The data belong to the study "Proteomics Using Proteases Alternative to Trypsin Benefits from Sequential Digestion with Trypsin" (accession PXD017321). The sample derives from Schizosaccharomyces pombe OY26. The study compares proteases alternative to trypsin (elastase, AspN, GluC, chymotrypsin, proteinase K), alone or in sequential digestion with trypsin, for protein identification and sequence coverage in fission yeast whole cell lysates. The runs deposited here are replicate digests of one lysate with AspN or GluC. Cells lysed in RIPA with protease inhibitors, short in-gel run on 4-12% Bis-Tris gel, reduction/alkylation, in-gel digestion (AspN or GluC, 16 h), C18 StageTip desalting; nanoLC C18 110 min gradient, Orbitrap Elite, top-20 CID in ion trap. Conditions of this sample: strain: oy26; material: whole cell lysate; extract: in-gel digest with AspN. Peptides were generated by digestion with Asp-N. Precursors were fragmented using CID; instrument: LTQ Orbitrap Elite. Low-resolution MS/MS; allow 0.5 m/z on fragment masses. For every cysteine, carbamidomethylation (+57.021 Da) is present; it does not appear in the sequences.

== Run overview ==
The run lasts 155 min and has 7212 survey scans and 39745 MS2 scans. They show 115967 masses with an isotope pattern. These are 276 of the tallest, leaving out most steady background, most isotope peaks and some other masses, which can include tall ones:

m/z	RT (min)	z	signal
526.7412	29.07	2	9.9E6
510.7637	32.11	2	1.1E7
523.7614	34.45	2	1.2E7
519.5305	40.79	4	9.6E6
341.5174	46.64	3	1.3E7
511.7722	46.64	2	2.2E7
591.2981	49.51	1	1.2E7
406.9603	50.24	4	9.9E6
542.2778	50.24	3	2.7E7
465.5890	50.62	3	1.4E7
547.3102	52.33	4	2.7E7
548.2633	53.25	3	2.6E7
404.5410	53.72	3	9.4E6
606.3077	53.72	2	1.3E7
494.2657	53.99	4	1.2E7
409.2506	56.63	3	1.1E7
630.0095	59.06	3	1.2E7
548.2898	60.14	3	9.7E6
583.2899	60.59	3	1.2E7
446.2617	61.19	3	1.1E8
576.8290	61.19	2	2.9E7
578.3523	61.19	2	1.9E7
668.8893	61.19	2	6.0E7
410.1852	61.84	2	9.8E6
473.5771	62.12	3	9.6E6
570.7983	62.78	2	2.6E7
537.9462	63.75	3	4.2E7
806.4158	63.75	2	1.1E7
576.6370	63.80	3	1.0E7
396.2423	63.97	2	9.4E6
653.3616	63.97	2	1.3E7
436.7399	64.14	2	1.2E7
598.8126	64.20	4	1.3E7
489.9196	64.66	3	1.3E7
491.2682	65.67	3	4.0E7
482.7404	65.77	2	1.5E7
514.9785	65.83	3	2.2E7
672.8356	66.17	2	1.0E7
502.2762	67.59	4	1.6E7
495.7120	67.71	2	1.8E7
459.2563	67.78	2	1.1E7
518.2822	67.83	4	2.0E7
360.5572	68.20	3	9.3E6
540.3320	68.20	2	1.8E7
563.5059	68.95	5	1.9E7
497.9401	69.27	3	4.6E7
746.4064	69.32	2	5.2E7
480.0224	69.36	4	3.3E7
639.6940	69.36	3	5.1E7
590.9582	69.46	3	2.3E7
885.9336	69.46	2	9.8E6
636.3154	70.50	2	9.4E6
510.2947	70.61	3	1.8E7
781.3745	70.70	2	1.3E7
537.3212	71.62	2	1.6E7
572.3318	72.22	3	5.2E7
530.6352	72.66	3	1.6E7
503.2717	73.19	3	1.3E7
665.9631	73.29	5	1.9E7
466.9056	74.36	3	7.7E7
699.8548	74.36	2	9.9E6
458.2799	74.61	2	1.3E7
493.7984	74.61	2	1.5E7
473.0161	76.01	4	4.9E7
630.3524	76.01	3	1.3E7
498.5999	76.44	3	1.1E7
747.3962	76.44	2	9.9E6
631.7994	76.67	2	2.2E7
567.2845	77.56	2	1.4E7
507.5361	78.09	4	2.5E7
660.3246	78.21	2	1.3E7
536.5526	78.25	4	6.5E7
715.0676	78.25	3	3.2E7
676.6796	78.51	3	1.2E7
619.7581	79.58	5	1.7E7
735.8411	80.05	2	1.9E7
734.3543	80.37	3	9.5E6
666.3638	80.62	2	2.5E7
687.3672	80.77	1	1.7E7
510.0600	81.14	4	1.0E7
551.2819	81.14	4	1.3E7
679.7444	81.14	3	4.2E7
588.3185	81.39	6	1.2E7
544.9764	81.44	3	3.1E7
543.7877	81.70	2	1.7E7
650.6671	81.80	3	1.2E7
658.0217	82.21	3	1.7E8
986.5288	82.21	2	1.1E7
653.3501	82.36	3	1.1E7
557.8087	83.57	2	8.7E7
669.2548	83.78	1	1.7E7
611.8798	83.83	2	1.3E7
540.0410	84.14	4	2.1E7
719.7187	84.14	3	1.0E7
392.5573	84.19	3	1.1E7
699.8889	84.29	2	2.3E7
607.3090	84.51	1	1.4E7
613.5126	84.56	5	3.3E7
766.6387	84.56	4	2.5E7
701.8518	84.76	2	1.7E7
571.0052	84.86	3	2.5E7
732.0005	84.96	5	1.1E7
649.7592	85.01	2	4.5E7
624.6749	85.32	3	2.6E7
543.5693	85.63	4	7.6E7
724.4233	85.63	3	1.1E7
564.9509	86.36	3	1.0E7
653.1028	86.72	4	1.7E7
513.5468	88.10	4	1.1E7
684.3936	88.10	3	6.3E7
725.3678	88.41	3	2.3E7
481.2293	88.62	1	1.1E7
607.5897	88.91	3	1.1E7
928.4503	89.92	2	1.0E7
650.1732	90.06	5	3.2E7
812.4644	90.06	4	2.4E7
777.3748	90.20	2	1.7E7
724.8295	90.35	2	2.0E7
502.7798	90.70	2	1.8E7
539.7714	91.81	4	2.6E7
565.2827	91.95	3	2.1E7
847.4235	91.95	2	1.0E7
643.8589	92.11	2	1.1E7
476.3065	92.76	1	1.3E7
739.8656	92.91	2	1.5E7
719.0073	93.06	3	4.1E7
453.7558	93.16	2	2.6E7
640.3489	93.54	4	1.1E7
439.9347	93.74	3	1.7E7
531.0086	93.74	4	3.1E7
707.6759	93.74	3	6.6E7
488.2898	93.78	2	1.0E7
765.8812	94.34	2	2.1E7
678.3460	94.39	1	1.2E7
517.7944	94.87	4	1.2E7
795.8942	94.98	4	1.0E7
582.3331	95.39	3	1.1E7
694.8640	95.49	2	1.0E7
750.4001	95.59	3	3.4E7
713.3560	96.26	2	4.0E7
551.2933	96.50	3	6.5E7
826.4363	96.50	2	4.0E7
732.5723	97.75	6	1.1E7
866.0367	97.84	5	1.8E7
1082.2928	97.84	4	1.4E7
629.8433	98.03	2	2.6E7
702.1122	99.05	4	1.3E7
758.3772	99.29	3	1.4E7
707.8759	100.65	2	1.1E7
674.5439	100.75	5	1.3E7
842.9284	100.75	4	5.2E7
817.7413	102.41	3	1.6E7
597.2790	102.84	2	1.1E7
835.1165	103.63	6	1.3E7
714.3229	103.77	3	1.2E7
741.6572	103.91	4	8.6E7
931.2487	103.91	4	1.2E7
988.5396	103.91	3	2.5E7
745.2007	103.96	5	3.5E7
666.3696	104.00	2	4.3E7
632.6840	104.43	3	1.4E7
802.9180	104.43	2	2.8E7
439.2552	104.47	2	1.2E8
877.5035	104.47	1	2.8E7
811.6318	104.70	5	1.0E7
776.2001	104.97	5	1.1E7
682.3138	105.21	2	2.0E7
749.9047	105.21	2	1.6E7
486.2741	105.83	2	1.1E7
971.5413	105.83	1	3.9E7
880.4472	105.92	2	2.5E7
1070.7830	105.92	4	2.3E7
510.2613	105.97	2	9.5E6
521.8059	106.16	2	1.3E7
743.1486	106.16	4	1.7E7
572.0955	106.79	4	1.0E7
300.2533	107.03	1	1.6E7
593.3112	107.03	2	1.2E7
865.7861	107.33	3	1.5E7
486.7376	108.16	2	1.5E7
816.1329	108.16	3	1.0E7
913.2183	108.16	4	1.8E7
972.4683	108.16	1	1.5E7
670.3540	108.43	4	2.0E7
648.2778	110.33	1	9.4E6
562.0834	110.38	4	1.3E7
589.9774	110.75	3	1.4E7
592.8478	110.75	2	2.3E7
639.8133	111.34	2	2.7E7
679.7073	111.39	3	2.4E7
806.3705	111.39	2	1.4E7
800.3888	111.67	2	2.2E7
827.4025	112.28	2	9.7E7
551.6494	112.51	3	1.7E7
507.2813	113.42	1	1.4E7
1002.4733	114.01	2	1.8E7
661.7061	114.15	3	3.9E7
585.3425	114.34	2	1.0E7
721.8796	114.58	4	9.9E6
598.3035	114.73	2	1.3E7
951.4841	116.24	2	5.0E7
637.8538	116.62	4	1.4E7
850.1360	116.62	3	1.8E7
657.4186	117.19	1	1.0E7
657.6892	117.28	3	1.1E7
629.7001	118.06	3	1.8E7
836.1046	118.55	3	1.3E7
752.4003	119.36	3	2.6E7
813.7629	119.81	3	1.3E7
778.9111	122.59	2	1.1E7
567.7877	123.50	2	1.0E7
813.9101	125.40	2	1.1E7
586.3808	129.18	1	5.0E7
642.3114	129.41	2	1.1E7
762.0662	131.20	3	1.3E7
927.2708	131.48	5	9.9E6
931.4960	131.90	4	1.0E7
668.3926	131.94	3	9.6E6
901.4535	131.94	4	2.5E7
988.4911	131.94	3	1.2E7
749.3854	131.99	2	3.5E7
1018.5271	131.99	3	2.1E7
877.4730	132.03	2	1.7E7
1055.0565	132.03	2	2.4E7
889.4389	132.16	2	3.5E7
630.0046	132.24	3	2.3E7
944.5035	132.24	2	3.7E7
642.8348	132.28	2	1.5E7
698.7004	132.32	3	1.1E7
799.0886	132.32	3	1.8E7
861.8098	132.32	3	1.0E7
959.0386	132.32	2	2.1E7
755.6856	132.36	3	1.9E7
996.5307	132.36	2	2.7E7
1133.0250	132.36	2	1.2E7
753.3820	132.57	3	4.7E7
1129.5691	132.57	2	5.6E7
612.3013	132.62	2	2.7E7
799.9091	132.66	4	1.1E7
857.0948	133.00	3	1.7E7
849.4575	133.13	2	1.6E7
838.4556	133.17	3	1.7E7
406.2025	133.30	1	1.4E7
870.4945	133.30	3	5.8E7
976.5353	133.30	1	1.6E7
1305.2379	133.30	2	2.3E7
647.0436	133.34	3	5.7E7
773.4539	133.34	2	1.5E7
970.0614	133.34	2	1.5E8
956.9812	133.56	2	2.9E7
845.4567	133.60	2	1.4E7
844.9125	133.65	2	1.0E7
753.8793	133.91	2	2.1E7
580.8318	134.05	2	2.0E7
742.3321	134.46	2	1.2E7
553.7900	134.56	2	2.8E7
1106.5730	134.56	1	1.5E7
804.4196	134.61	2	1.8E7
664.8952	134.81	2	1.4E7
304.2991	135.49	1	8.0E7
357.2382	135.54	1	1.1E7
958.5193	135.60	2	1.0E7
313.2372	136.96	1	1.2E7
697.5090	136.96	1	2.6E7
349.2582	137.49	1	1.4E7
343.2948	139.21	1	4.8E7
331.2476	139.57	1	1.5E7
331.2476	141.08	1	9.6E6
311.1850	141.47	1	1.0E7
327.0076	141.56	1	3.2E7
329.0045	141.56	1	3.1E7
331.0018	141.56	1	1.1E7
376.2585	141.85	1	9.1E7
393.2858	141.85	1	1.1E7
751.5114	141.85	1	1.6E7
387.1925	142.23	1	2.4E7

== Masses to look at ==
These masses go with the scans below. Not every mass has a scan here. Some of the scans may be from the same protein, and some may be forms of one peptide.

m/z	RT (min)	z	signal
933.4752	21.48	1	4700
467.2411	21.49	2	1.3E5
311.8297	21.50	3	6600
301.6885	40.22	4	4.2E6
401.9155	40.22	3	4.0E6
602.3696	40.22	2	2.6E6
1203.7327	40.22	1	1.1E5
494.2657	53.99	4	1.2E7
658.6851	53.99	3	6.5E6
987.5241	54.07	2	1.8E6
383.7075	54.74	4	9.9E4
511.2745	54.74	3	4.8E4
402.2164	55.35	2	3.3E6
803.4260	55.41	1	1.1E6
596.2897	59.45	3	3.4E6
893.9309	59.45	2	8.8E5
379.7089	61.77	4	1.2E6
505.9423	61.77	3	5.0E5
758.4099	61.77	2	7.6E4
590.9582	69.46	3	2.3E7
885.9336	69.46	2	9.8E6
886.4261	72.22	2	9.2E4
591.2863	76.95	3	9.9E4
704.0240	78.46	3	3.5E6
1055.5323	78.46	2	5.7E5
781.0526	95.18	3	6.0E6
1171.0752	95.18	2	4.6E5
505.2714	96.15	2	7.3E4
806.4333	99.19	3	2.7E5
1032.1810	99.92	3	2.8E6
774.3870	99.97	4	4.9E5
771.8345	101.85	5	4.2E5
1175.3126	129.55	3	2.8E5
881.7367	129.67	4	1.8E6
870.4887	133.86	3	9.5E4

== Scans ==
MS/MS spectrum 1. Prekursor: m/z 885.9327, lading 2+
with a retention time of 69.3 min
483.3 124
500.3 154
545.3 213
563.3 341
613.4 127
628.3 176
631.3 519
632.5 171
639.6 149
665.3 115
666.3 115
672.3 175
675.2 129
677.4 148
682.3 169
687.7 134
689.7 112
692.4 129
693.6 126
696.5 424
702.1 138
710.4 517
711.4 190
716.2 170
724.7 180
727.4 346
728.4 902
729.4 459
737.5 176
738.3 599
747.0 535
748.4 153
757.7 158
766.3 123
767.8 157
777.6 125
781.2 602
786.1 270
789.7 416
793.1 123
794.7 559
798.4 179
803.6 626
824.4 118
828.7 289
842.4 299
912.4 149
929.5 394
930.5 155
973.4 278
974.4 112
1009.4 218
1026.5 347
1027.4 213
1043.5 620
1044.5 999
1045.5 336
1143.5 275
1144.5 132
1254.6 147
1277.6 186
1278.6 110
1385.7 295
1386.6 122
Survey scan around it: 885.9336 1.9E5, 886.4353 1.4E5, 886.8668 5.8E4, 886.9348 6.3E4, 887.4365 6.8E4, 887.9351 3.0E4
Sequence: DAAKNQVAMNPHNTIF, 0.99
Identified fragments:
b(5)-NH3	483.3
b(5)	500.3
y(5)-H2O	613.4
b(6)	628.3
y(5)	631.3
y(5) isotope	632.5
b(13)²⁺	696.5
b(7)-NH3 or y(6)-H2O	710.4
b(7)	727.4
y(6)	728.4
y(6) isotope	729.4
b(14)²⁺	747.0
y(13)²⁺	757.7
y(14)²⁺	793.1
b(8)	798.4
b(15)²⁺	803.6
y(7)-H2O	824.4
y(15)²⁺	828.7
y(7)	842.4
b(9)-NH3	912.4
b(9)	929.5
b(9) isotope	930.5
y(8)	973.4
y(8) isotope	974.4
b(10)-NH3 or y(9)-H2O	1026.5
b(10)	1043.5
y(9)	1044.5
y(9) isotope	1045.5
y(10)	1143.5
y(10) isotope	1144.5
y(11)-NH3	1254.6
b(12)	1277.6
b(12) isotope	1278.6
y(12)	1385.7
y(12) isotope	1386.6

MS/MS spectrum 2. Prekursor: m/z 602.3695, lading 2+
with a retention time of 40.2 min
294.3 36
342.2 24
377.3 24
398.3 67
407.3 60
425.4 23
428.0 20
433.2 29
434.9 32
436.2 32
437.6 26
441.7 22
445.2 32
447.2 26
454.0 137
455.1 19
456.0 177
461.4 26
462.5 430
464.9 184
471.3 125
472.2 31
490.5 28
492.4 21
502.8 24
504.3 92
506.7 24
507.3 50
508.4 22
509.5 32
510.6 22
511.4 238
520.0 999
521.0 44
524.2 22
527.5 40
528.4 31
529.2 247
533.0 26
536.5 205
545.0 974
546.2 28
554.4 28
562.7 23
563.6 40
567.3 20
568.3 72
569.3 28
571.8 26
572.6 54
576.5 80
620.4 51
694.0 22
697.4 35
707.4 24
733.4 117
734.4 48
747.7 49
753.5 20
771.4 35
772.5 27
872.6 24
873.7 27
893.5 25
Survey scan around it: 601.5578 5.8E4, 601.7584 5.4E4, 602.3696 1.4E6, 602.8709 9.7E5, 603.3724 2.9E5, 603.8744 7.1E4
Sequence: DAKRLIGRKF, 0.99
Identified fragments:
y(2)	294.3
b(8)²⁺	456.0
b(4)	471.3
b(4) isotope	472.2
y(4)	507.3
y(4) isotope	508.4
b(9)²⁺	520.0
y(9)²⁺	545.0
y(5)	620.4
b(6)	697.4
y(6)	733.4
y(6) isotope	734.4
y(7)-NH3	872.6
b(8)-NH3	893.5

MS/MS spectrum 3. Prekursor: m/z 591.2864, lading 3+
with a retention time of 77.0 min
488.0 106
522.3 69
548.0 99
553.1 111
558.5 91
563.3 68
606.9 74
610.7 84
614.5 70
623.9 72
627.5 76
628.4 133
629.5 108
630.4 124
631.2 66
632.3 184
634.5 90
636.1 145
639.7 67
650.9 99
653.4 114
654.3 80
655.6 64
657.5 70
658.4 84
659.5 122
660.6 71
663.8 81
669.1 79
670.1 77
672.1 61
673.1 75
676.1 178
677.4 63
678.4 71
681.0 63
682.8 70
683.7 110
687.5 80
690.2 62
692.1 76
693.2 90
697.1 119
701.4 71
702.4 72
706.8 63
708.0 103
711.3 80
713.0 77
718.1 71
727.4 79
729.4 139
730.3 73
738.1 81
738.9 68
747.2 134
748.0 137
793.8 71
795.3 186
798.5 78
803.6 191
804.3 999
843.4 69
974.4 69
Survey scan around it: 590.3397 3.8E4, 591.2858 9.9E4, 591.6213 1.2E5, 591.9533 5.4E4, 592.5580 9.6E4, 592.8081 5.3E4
Relative to scan 1, the neutral mass is about 0.99 Da heavier. Recurring here: scan 1's b(6), b(7) and b(8).
Sequence: DAAKNQVAMNPHN(deam)TIF, 0.90
Identified fragments:
y(8)²⁺	488.0
b(6)	628.4
y(5)	632.3
b(13)²⁺	697.1
y(6)-H2O	711.3
b(7)	727.4
y(6)	729.4
y(6) isotope	730.3
b(8)	798.5
b(15)²⁺	804.3
y(7)	843.4
y(8)	974.4

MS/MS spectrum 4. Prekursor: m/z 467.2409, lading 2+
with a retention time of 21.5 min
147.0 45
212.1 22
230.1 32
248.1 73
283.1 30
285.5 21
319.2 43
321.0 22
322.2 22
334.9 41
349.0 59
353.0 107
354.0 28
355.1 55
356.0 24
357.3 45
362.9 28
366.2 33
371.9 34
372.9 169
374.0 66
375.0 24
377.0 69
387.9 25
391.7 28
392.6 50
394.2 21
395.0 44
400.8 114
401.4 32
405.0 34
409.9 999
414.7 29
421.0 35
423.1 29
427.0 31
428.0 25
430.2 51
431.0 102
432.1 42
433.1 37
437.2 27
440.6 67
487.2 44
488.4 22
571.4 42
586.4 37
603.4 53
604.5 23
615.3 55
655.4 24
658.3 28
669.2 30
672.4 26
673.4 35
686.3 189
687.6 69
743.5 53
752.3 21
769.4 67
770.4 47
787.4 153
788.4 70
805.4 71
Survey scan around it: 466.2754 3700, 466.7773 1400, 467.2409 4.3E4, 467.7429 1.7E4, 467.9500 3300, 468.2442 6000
Sequence: DSQRQATK, 0.99
Identified fragments:
y(1)	147.0
y(2)-H2O	230.1
y(2)	248.1
y(3)	319.2
y(7)-H2O²⁺	400.8
y(7)²⁺	409.9
y(4)-NH3	430.2
b(4)	487.2
y(5)	603.4
y(5) isotope	604.5
b(5)	615.3
b(6)-NH3	669.2
b(6)	686.3
b(7)-H2O	769.4
b(7)	787.4
b(7) isotope	788.4

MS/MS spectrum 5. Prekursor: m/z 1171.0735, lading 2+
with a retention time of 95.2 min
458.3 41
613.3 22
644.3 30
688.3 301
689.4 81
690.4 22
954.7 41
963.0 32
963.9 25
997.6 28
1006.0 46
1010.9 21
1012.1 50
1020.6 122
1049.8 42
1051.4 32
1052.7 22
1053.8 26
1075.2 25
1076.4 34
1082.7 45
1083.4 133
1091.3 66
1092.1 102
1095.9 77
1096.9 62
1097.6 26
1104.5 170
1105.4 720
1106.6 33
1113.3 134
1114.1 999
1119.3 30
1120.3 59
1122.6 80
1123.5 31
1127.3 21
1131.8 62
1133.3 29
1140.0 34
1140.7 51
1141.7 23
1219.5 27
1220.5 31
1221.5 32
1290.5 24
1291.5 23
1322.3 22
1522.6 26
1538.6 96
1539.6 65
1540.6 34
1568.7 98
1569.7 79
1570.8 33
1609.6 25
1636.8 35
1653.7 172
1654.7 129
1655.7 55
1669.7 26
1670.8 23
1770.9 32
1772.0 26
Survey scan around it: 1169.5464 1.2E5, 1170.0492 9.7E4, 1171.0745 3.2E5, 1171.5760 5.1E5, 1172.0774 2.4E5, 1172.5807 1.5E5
Sequence: DQGNRTTPSYVAFTDTERLIG, 0.99
Identified fragments:
y(4)	458.3
a(6)	644.3
y(6)	688.3
y(6) isotope	689.4
b(18)²⁺	1020.6
y(9)	1051.4
y(10)-H2O or y(20)-H2O²⁺	1104.5
y(20)²⁺	1113.3
y(10)	1122.6
y(10) isotope	1123.5
b(11)	1219.5
y(11)	1221.5
b(12)	1290.5
b(12) isotope	1291.5
b(14)	1538.6
b(14) isotope	1539.6
y(14)	1568.7
y(14) isotope	1569.7
b(15)-NH3	1636.8
b(15)	1653.7
b(15) isotope	1654.7
y(15)	1669.7
y(15) isotope	1670.8
y(16)	1770.9
y(16) isotope	1772.0

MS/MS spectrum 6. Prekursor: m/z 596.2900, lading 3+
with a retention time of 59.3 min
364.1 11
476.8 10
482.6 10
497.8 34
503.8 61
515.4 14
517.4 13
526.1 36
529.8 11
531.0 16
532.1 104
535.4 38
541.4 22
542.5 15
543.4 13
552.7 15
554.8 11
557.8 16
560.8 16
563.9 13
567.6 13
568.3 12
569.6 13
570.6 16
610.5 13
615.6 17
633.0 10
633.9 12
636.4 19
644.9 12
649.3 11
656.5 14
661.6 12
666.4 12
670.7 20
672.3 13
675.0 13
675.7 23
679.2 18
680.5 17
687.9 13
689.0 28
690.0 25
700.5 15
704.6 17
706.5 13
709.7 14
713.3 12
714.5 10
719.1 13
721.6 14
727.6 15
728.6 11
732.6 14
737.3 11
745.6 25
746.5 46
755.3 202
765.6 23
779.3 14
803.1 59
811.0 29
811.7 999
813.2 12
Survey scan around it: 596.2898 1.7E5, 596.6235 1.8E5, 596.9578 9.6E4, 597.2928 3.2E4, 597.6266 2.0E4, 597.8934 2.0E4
Relative to scan 1, this peptide measures about 16.00 Da heavier. Moved by the same mass, divided by the ion's charge: scan 1's b(14)²⁺ to 755.3, b(15)²⁺ to 811.7, y(13)²⁺ to 765.6.
Sequence: DAAKNQVAM(ox)NPHNTIF, 0.90
Identified fragments:
b(14)²⁺	755.3
y(13)²⁺	765.6
b(15)²⁺	811.7

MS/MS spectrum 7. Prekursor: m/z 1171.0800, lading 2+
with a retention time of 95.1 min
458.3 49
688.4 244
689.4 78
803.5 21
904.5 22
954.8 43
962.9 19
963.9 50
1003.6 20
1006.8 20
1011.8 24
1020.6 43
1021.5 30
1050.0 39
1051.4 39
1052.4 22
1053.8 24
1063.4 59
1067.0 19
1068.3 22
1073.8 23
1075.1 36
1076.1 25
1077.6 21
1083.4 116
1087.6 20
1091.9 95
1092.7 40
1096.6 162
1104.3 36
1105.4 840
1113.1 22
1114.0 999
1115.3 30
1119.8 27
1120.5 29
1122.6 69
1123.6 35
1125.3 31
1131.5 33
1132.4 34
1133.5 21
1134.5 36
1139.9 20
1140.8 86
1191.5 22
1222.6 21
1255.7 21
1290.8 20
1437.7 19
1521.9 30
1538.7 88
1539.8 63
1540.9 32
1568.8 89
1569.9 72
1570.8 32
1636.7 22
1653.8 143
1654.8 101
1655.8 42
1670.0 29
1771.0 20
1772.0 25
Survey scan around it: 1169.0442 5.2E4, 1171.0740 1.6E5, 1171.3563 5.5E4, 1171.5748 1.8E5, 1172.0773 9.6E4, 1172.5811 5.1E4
Same precursor as scan 5 and at about the same time. The peaks in common include that scan's b(15), y(4), y(6), y(9), y(10), y(14), y(15) and y(16).
Sequence: DQGNRTTPSYVAFTDTERLIG, 0.99
Identified fragments:
y(4)	458.3
y(6)	688.4
y(6) isotope	689.4
y(7)	803.5
y(8)	904.5
y(9)	1051.4
y(9) isotope	1052.4
y(20)²⁺	1114.0
b(10)	1120.5
y(10)	1122.6
y(10) isotope	1123.6
b(12)	1290.8
b(13)	1437.7
b(14)	1538.7
b(14) isotope	1539.8
y(14)	1568.8
y(14) isotope	1569.9
b(15)-NH3	1636.7
b(15)	1653.8
b(15) isotope	1654.8
y(15)	1670.0
y(16)	1771.0
y(16) isotope	1772.0

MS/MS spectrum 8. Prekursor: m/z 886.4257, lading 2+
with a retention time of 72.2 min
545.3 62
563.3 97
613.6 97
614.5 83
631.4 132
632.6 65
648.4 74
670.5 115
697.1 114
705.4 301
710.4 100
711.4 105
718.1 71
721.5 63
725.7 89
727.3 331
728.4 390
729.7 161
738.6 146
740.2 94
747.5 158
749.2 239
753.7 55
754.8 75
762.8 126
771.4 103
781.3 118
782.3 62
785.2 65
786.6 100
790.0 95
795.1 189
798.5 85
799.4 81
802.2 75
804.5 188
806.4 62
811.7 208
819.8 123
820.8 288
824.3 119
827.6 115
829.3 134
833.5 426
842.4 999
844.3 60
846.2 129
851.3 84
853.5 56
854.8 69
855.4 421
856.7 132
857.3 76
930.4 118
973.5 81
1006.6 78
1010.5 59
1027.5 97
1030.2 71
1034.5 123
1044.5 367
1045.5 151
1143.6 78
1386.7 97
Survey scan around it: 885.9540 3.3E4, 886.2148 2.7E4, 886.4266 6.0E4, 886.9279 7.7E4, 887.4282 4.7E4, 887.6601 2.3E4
Sequence: DAAKN(deam)QVAMNPHNTIF, 0.50; alternatively DAAKNQ(deam)VAMNPHNTIF, 0.30; alternatively something else, 0.20
The doubt is over which residue is modified.
Identified fragments, taking the likeliest candidate:
y(5)	631.4
y(6)-H2O or b(7)-H2O	710.4
b(7)-NH3 or y(6)-NH3	711.4
y(6) or b(7)	728.4
b(14)²⁺	747.5
a(8)	771.4
y(7)	842.4
b(9)	930.4
y(8)	973.5
b(10)-NH3 or y(9)-NH3	1027.5
y(9)	1044.5
y(9) isotope	1045.5
y(10)	1143.6
y(12)	1386.7

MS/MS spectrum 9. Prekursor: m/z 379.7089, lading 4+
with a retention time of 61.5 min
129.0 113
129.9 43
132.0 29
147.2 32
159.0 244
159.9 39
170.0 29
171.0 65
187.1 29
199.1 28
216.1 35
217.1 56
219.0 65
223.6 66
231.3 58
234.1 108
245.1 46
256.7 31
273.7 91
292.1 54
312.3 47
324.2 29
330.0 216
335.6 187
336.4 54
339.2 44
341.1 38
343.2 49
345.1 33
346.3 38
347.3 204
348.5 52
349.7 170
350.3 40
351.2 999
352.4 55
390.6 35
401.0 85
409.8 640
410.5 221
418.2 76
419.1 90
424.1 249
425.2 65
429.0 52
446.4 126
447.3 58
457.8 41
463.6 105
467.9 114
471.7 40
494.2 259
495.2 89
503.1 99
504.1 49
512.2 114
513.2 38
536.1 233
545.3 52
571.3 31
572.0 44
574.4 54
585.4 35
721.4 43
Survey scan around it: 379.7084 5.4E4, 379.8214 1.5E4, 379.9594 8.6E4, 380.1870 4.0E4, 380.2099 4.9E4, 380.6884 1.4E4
Sequence: DMKHWPFKVISK, 0.99
Identified fragments:
y(1)	147.2
immonium W	159.0
y(2)-H2O	216.1
a(2)	219.0
y(2)	234.1
y(7)³⁺	273.7
y(8)³⁺	335.6
y(3)	347.3
b(5)²⁺	349.7
y(7)-H2O²⁺	401.0
y(7)²⁺	409.8
y(10)³⁺	424.1
y(4)	446.4
y(11)³⁺	467.9
y(8)²⁺	503.1
b(4)	512.2
b(4) isotope	513.2
b(8)²⁺	536.1
y(5)	574.4
y(6)	721.4

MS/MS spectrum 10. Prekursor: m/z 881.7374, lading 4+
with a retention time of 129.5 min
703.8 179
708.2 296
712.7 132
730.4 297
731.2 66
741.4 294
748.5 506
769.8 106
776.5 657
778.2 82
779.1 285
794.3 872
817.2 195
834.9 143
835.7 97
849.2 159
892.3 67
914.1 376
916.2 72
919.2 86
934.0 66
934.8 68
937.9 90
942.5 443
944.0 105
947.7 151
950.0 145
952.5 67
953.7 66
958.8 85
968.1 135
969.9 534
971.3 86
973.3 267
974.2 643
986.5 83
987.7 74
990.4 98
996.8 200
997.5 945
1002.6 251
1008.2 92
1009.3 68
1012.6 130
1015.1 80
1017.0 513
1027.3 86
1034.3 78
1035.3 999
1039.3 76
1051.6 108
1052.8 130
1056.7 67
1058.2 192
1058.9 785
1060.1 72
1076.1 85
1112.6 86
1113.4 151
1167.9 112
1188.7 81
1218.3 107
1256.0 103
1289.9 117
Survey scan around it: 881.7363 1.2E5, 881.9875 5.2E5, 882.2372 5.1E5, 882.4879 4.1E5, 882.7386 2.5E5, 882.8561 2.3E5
Sequence: DSQRQATKDAGLIAGLNVLRIINEPTAAAIAYGL, 0.90
Identified fragments:
y(10)	947.7
y(18)²⁺	950.0
y(20)²⁺	1035.3
b(22)²⁺	1167.9

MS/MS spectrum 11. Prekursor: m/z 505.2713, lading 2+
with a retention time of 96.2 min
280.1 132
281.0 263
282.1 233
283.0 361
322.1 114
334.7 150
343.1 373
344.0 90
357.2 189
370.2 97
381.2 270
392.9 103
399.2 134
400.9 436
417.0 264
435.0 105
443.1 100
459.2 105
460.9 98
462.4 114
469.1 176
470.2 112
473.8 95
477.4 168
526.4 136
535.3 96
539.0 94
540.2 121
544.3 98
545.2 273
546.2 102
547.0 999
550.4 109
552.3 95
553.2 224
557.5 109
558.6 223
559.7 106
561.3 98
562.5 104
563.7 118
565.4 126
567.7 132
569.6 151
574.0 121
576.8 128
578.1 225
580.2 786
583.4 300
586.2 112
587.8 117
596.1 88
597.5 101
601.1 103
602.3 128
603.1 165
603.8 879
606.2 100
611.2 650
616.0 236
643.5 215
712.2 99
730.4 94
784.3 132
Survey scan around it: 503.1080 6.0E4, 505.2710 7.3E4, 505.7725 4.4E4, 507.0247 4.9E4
Sequence: VVTVPAYFN, 0.35; alternatively something else, 0.65
Identified fragments:
y(2)	280.1
b(4)-H2O	381.2
b(4)	399.2
y(3)	443.1
y(5)	611.2
b(7)	730.4

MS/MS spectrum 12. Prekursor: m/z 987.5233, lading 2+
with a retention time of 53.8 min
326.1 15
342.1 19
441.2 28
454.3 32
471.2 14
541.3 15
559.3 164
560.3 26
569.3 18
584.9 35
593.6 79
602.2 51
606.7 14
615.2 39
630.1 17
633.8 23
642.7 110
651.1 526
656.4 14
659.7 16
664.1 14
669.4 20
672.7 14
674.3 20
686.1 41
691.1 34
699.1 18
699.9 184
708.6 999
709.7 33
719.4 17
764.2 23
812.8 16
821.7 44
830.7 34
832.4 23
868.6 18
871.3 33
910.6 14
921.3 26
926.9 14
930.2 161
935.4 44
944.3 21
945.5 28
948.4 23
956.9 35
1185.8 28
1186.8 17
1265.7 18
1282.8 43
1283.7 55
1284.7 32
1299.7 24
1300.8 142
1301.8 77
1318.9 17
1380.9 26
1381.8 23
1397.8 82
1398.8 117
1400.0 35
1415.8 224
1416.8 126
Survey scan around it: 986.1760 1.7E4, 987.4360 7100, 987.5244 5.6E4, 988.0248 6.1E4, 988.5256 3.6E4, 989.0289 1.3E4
Sequence: DAKRLIGRKFDDPEVQS, 0.99
Identified fragments:
b(4)-NH3	454.3
y(5)	559.3
y(5) isotope	560.3
b(11)²⁺	651.1
a(6)	669.4
y(6)	674.3
b(12)²⁺	708.6
y(14)²⁺	830.7
b(8)	910.6
y(16)²⁺	930.2
b(10)	1185.8
b(10) isotope	1186.8
b(11)-H2O	1282.8
b(11)-NH3	1283.7
b(11)-NH3 isotope	1284.7
b(11)	1300.8
b(11) isotope	1301.8
b(12)-H2O	1397.8
b(12)-NH3	1398.8
b(12)-NH3 isotope	1400.0
b(12)	1415.8
b(12) isotope	1416.8

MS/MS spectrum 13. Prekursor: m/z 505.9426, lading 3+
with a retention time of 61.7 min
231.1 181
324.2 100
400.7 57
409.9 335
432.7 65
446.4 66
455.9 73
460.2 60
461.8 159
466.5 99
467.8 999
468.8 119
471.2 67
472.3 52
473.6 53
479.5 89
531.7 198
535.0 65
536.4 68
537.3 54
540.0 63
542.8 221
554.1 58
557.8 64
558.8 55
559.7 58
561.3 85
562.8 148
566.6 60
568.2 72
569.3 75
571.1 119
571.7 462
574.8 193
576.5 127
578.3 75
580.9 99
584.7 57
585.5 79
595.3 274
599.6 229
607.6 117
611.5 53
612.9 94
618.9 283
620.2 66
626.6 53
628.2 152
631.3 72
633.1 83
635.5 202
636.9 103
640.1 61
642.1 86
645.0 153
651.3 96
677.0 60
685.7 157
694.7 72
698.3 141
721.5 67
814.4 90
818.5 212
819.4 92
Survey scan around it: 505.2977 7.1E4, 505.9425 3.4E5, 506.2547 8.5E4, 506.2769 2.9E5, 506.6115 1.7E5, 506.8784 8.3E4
The same neutral mass as scan 9, at another charge and at about the same time. The peaks in common include scan 9's y(4), y(6), y(7)²⁺ and y(11)³⁺.
Sequence: DMKHWPFKVISK, 0.99
Identified fragments:
y(7)²⁺	409.9
y(4)	446.4
y(11)³⁺	467.8
y(9)²⁺	571.7
b(9)-H2O²⁺	576.5
b(9)²⁺	585.5
y(10)²⁺	635.5
b(10)²⁺	642.1
b(11)²⁺	685.7
b(5)	698.3
y(6)	721.5
y(7)	818.5
y(7) isotope	819.4

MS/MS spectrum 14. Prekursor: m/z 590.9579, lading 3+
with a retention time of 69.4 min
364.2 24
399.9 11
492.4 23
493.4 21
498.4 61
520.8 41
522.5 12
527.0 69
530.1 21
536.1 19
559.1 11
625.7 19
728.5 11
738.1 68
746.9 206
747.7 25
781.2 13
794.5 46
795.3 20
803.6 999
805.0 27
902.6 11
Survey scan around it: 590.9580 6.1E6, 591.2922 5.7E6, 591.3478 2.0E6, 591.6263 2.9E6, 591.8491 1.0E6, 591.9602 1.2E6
Sequence: DAAKNQVAMNPHNTIF, 0.90
Identified fragments:
b(7)²⁺	364.2
b(14)-H2O²⁺	738.1
b(14)²⁺	746.9
b(15)-H2O²⁺	794.5
b(15)²⁺	803.6

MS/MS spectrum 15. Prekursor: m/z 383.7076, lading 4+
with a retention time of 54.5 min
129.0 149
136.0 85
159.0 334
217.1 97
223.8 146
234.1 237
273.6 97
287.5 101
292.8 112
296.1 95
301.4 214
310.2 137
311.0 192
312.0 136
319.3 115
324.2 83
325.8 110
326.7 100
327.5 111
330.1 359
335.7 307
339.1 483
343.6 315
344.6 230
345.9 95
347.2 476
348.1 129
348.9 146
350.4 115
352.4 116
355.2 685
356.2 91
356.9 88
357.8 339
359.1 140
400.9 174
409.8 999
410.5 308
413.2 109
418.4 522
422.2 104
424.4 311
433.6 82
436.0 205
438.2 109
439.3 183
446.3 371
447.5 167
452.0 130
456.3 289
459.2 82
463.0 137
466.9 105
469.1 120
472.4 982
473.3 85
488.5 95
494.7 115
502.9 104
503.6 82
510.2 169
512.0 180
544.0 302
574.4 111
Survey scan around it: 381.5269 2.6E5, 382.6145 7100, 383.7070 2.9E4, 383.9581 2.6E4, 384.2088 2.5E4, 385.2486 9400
Compared with scan 9, the neutral mass is about 15.99 Da heavier. Recurring here: scan 9's y(2), y(3), y(4), y(5), y(7)²⁺, y(8)²⁺ and y(8)³⁺. Moved by the same mass, divided by the ion's charge: that scan's b(5)²⁺ to 357.8, b(8)²⁺ to 544.0.
Sequence: DM(ox)KHWPFKVISK, 0.98
Identified fragments:
immonium W	159.0
y(2)	234.1
y(8)³⁺	335.7
y(3)	347.2
b(5)²⁺	357.8
y(7)²⁺	409.8
y(4)	446.3
y(8)²⁺	502.9
b(4)-H2O	510.2
b(8)²⁺	544.0
y(5)	574.4

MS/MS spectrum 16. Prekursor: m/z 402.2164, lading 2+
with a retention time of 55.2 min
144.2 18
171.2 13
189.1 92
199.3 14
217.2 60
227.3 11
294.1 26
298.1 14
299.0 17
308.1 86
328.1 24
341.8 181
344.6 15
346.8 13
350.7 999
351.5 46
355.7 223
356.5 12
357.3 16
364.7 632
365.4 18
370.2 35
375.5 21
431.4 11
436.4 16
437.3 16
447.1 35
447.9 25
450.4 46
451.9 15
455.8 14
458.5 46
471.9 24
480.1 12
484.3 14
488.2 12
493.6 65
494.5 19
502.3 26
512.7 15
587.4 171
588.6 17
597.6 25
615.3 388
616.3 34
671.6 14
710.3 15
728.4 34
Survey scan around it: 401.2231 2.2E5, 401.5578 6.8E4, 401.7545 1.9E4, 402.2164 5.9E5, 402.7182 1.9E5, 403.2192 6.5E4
Sequence: DTERLIG, 0.99
Identified fragments:
a(2) or y(2)	189.1
b(2)	217.2
y(5)²⁺	294.1
b(5)²⁺	308.1
b(3)-H2O	328.1
b(6)-H2O²⁺	355.7
b(6)²⁺	364.7
y(4)	458.5
b(4)	502.3
y(5)	587.4
b(5)	615.3
b(5) isotope	616.3
b(6)	728.4

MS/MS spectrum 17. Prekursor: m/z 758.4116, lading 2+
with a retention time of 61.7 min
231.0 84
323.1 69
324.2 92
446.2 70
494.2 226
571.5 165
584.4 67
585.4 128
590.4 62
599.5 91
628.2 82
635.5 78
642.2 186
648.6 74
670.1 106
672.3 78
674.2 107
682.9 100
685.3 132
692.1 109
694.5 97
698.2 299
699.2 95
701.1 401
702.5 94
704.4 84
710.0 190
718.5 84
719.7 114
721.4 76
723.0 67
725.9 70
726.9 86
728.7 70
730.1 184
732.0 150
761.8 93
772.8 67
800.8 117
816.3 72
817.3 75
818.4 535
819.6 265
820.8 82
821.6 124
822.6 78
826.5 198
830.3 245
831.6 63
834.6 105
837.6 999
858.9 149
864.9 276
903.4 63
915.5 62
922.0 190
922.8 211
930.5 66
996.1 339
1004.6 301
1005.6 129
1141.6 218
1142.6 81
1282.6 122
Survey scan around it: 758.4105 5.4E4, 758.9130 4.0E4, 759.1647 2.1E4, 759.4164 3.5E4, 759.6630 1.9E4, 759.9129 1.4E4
The same neutral mass as scan 13, in a different charge state and at about the same time. Recurring here: that scan's b(5), b(9)²⁺, b(11)²⁺, y(4), y(6), y(7), y(9)²⁺ and y(10)²⁺.
Sequence: DMKHWPFKVISK, 0.99
Identified fragments:
y(4)	446.2
b(4)-H2O	494.2
y(9)²⁺	571.5
b(9)²⁺	585.4
y(10)²⁺	635.5
b(11)²⁺	685.3
b(5)	698.2
b(5) isotope	699.2
y(11)²⁺	701.1
y(6)-NH3	704.4
y(6)	721.4
y(7)	818.4
y(7) isotope	819.6
y(8)	1004.6
y(8) isotope	1005.6
y(9)	1141.6
y(9) isotope	1142.6
b(10)	1282.6

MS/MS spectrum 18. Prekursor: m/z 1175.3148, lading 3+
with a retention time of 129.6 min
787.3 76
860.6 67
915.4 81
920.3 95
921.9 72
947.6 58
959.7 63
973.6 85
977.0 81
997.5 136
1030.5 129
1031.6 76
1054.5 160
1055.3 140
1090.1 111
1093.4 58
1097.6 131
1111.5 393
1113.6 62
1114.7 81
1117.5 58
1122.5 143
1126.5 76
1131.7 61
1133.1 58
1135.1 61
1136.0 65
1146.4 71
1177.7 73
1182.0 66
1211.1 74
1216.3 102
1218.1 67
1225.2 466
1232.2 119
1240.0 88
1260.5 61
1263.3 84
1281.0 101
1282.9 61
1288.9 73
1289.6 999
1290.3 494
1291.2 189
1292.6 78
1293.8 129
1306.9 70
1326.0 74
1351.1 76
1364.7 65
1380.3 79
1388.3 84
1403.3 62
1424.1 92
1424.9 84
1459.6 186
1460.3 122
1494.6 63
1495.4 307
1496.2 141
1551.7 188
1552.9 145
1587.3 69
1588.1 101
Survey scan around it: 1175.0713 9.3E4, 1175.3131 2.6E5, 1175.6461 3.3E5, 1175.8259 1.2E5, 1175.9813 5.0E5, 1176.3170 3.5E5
Sequence: DSQRQATKDAGLIAGLNVLRIINEPTAAAIAYGL, 0.90
Identified fragments:
b(7)	787.3
b(8)	915.4
b(18)²⁺	920.3
y(10)	947.6
b(28)³⁺	973.6
b(9)	1030.5
b(9) isotope	1031.6
b(20)²⁺	1054.5
b(21)²⁺	1111.5
b(23)²⁺	1225.2
b(24)²⁺	1289.6
b(26)²⁺	1388.3
b(27)²⁺	1424.1
b(28)²⁺	1459.6
b(30)²⁺	1551.7

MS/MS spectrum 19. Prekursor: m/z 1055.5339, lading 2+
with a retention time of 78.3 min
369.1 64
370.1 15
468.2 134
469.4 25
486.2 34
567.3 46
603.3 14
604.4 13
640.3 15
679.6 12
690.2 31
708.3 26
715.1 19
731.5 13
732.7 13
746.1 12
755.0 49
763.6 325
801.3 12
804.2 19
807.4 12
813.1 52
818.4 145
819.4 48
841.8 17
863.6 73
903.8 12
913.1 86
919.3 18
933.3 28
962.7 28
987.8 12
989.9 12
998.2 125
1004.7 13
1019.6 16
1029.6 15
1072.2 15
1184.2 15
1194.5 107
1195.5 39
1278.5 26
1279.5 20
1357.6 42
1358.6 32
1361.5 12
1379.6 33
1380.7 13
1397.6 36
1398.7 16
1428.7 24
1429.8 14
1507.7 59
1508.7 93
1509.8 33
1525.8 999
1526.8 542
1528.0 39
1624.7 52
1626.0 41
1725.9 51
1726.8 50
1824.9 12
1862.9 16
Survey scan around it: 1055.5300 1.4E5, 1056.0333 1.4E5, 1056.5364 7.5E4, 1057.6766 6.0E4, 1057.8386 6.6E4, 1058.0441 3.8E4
Relative to scan 4, this peptide measures about 1176.59 Da heavier. Recurring here: that scan's y(5). Moved by the same mass, divided by the ion's charge: that scan's b(6) to 1862.9 (b(17) here), y(7)²⁺ to 998.2 (y(18)²⁺ here).
Sequence: DAVVTVPAYFNDSQRQATK, 0.99
Identified fragments:
b(5)-H2O	468.2
b(5)-H2O isotope	469.4
b(5)	486.2
b(6)-H2O	567.3
y(5)	603.3
y(13)²⁺	763.6
y(14)²⁺	813.1
y(7)	818.4
y(7) isotope	819.4
y(15)²⁺	863.6
y(16)²⁺	913.1
y(8)	933.3
y(17)²⁺	962.7
y(18)²⁺	998.2
y(10)	1194.5
y(10) isotope	1195.5
y(11)	1357.6
y(11) isotope	1358.6
b(13)	1379.6
b(13) isotope	1380.7
y(12)	1428.7
y(12) isotope	1429.8
y(13)-NH3	1508.7
y(13)-NH3 isotope	1509.8
y(13)	1525.8
y(13) isotope	1526.8
y(14)	1624.7
y(15)	1725.9
y(15) isotope	1726.8
b(17)	1862.9

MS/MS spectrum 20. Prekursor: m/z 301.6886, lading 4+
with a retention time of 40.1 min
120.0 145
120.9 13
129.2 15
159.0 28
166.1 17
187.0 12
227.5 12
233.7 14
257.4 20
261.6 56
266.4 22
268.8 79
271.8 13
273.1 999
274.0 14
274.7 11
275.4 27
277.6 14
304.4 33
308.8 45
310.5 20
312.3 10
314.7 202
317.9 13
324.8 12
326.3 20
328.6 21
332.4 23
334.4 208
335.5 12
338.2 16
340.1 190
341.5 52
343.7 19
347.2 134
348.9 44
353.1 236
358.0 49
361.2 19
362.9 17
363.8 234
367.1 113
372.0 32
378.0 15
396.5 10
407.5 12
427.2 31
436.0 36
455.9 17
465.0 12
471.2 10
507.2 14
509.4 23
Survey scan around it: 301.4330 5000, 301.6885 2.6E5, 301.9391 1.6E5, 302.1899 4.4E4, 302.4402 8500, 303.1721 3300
Sequence: DAKRLIGRKF, 0.99
Identified fragments:
immonium F	120.0
a(2)	159.0
y(8)³⁺ or b(6)-H2O²⁺	340.1
b(9)³⁺	347.2
y(9)³⁺	363.8
y(6)²⁺	367.1
y(8)²⁺	509.4

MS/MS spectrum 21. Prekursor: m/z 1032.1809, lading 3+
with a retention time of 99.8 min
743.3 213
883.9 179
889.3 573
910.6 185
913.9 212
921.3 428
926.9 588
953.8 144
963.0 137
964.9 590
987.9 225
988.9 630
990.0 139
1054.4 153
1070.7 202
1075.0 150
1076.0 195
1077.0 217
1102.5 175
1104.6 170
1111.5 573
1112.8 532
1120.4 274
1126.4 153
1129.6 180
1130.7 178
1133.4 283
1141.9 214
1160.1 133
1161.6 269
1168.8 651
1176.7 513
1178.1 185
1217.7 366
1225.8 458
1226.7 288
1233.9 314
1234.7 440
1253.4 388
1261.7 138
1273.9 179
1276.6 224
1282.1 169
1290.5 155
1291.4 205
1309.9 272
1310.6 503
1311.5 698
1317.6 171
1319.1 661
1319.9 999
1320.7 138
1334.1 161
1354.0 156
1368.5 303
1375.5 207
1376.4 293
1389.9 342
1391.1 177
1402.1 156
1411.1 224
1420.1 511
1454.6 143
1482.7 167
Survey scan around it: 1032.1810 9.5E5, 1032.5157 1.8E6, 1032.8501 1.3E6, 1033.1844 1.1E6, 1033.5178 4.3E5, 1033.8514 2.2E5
Sequence: (ac)-SKSIGIDLGTTYSCVGHFSNNRVEIIAN, 0.90
Identified fragments:
b(7)	743.3
b(24)³⁺	889.3
b(25)³⁺	926.9
y(20)²⁺	1120.4
y(10)	1129.6
y(21)²⁺	1176.7
y(22)²⁺	1233.9
b(12)-NH3	1261.7
y(11)	1276.6
y(23)²⁺	1290.5
y(24)²⁺	1319.1
y(25)²⁺	1375.5
b(25)²⁺	1389.9

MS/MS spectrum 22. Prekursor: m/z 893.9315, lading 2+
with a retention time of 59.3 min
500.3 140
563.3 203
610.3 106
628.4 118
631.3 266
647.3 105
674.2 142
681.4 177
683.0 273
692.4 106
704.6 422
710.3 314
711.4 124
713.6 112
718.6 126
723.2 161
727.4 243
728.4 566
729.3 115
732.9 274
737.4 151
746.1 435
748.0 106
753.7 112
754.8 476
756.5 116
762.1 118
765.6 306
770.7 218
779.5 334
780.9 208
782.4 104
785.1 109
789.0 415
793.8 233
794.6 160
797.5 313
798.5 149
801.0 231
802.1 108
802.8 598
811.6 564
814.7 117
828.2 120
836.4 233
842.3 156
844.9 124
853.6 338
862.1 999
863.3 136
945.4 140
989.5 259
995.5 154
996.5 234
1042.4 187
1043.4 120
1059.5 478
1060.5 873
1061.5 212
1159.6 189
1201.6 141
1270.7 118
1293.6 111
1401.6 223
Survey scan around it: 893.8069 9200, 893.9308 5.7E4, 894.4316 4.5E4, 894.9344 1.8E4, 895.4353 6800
Relative to scan 1, the neutral mass is about 16.00 Da heavier. The peaks in common include that scan's b(5), b(6), b(7), y(5), y(6) and y(7). Shifted by that mass, divided by the ion's charge: that scan's b(9) to 945.4, b(10) to 1059.5, b(12) to 1293.6, b(13)²⁺ to 704.6, b(14)²⁺ to 754.8.
Sequence: DAAKNQVAM(ox)NPHNTIF, 0.99
Identified fragments:
b(5)	500.3
b(6)-H2O	610.3
b(6)	628.4
y(5)	631.3
b(13)²⁺	704.6
b(7)-NH3 or y(6)-H2O	710.3
b(7)	727.4
y(6)	728.4
y(6) isotope	729.3
b(14)²⁺	754.8
y(13)²⁺	765.6
y(14)²⁺	801.0
b(15)²⁺	811.6
y(15)²⁺	836.4
y(7)	842.3
b(9)	945.4
y(8)	989.5
b(10)-NH3 or y(9)-H2O	1042.4
b(10)	1059.5
y(9)	1060.5
y(9) isotope	1061.5
y(10)	1159.6
b(12)	1293.6
y(12)	1401.6

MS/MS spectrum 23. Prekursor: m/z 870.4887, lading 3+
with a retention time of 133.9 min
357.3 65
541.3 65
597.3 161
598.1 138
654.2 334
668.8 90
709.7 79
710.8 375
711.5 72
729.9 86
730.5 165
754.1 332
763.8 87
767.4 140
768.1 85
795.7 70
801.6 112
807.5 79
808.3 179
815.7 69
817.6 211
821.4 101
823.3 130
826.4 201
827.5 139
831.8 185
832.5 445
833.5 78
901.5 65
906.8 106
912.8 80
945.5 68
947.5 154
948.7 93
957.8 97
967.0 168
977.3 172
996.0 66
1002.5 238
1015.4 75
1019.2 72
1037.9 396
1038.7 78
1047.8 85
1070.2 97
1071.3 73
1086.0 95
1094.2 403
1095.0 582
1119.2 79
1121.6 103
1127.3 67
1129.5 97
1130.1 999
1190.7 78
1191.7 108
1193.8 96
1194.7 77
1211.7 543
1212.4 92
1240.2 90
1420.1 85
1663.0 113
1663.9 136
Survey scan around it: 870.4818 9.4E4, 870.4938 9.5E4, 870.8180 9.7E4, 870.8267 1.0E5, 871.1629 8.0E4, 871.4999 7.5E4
Compared with scan 18, the neutral mass is about 914.48 Da lighter. Shared peaks include that scan's y(10). Shifted by that mass, divided by the ion's charge: scan 18's b(20)²⁺ to 597.3 (b(12)²⁺ here), b(21)²⁺ to 654.2 (b(13)²⁺ here), b(24)²⁺ to 831.8 (b(16)²⁺ here), b(27)²⁺ to 967.0 (b(19)²⁺ here), b(28)²⁺ to 1002.5 (b(20)²⁺ here).
Sequence: DAGLIAGLNVLRIINEPTAAAIAYGL, 0.90
Identified fragments:
b(4)	357.3
b(6)	541.3
b(12)²⁺	597.3
b(13)²⁺	654.2
b(14)²⁺	710.8
b(8)	711.5
b(15)²⁺	767.4
b(9)-H2O	807.5
b(16)²⁺	831.8
y(10)	947.5
y(10) isotope	948.7
b(19)-H2O²⁺	957.8
b(19)²⁺	967.0
b(20)²⁺	1002.5
b(21)²⁺	1037.9
b(22)²⁺	1094.2
y(22)²⁺	1127.3
b(23)²⁺	1130.1
y(12)	1190.7
b(12)	1193.8
b(12) isotope	1194.7
b(24)²⁺	1211.7
y(24)²⁺	1212.4
b(25)²⁺	1240.2
b(14)	1420.1
b(16)	1663.0
b(16) isotope	1663.9

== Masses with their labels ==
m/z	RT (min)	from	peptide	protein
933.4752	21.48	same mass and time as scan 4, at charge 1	DSQRQATK	ssa2 (or a close relative)
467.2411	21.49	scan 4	DSQRQATK	ssa2 (or a close relative)
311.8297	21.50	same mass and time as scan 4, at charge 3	DSQRQATK	ssa2 (or a close relative)
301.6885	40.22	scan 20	DAKRLIGRKF	ssa2
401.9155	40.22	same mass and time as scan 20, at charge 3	DAKRLIGRKF	ssa2
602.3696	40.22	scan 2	DAKRLIGRKF	ssa2
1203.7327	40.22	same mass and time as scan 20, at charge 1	DAKRLIGRKF	ssa2
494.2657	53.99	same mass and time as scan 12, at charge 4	DAKRLIGRKFDDPEVQS	ssa2
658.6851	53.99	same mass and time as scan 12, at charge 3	DAKRLIGRKFDDPEVQS	ssa2
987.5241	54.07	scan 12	DAKRLIGRKFDDPEVQS	ssa2
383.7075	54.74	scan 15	DM(ox)KHWPFKVISK	ssa2
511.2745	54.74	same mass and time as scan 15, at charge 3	DM(ox)KHWPFKVISK	ssa2
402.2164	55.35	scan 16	DTERLIG	ssa2 (or a close relative)
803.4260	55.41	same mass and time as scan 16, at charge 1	DTERLIG	ssa2 (or a close relative)
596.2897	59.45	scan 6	DAAKNQVAM(ox)NPHNTIF	ssa2 (or a close relative)
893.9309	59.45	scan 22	DAAKNQVAM(ox)NPHNTIF	ssa2 (or a close relative)
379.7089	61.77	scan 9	DMKHWPFKVISK	ssa2
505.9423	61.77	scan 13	DMKHWPFKVISK	ssa2
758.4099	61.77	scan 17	DMKHWPFKVISK	ssa2
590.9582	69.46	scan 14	DAAKNQVAMNPHNTIF	ssa2 (or a close relative)
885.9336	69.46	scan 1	DAAKNQVAMNPHNTIF	ssa2 (or a close relative)
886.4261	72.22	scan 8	DAAKN(deam)QVAMNPHNTIF (only a guess)	ssa2 (or a close relative), if the peptide is right
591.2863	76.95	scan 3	DAAKNQVAMNPHN(deam)TIF	ssa2 (or a close relative)
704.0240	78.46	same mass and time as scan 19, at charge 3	DAVVTVPAYFNDSQRQATK	ssa2 (or a close relative)
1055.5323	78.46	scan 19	DAVVTVPAYFNDSQRQATK	ssa2 (or a close relative)
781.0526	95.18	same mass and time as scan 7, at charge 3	DQGNRTTPSYVAFTDTERLIG	ssa2 (or a close relative)
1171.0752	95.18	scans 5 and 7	DQGNRTTPSYVAFTDTERLIG	ssa2 (or a close relative)
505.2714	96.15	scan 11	VVTVPAYFN (only a guess)	ssa2 (or a close relative), if the peptide is right
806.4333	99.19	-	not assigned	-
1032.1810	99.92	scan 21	(ac)-SKSIGIDLGTTYSCVGHFSNNRVEIIAN	ssa2 (or a close relative)
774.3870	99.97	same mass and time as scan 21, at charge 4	(ac)-SKSIGIDLGTTYSCVGHFSNNRVEIIAN	ssa2 (or a close relative)
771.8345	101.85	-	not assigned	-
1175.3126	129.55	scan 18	DSQRQATKDAGLIAGLNVLRIINEPTAAAIAYGL	ssa2 (or a close relative)
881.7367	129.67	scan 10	DSQRQATKDAGLIAGLNVLRIINEPTAAAIAYGL	ssa2 (or a close relative)
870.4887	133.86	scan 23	DAGLIAGLNVLRIINEPTAAAIAYGL	ssa2 (or a close relative)

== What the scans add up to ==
- Scans 1, 2, 3, 4, 5, 6, 7, 9, 10, 12, 13, 14, 15, 16, 17, 18, 19, 20, 21, 22 and 23: 11 peptides of Probable heat shock protein ssa2 (ssa2, O59855). These scans cover residues 2-95 and 139-183 of its 647 residues. 8 of the peptides could also come from a close relative. Scans 8 and 11 may belong here too.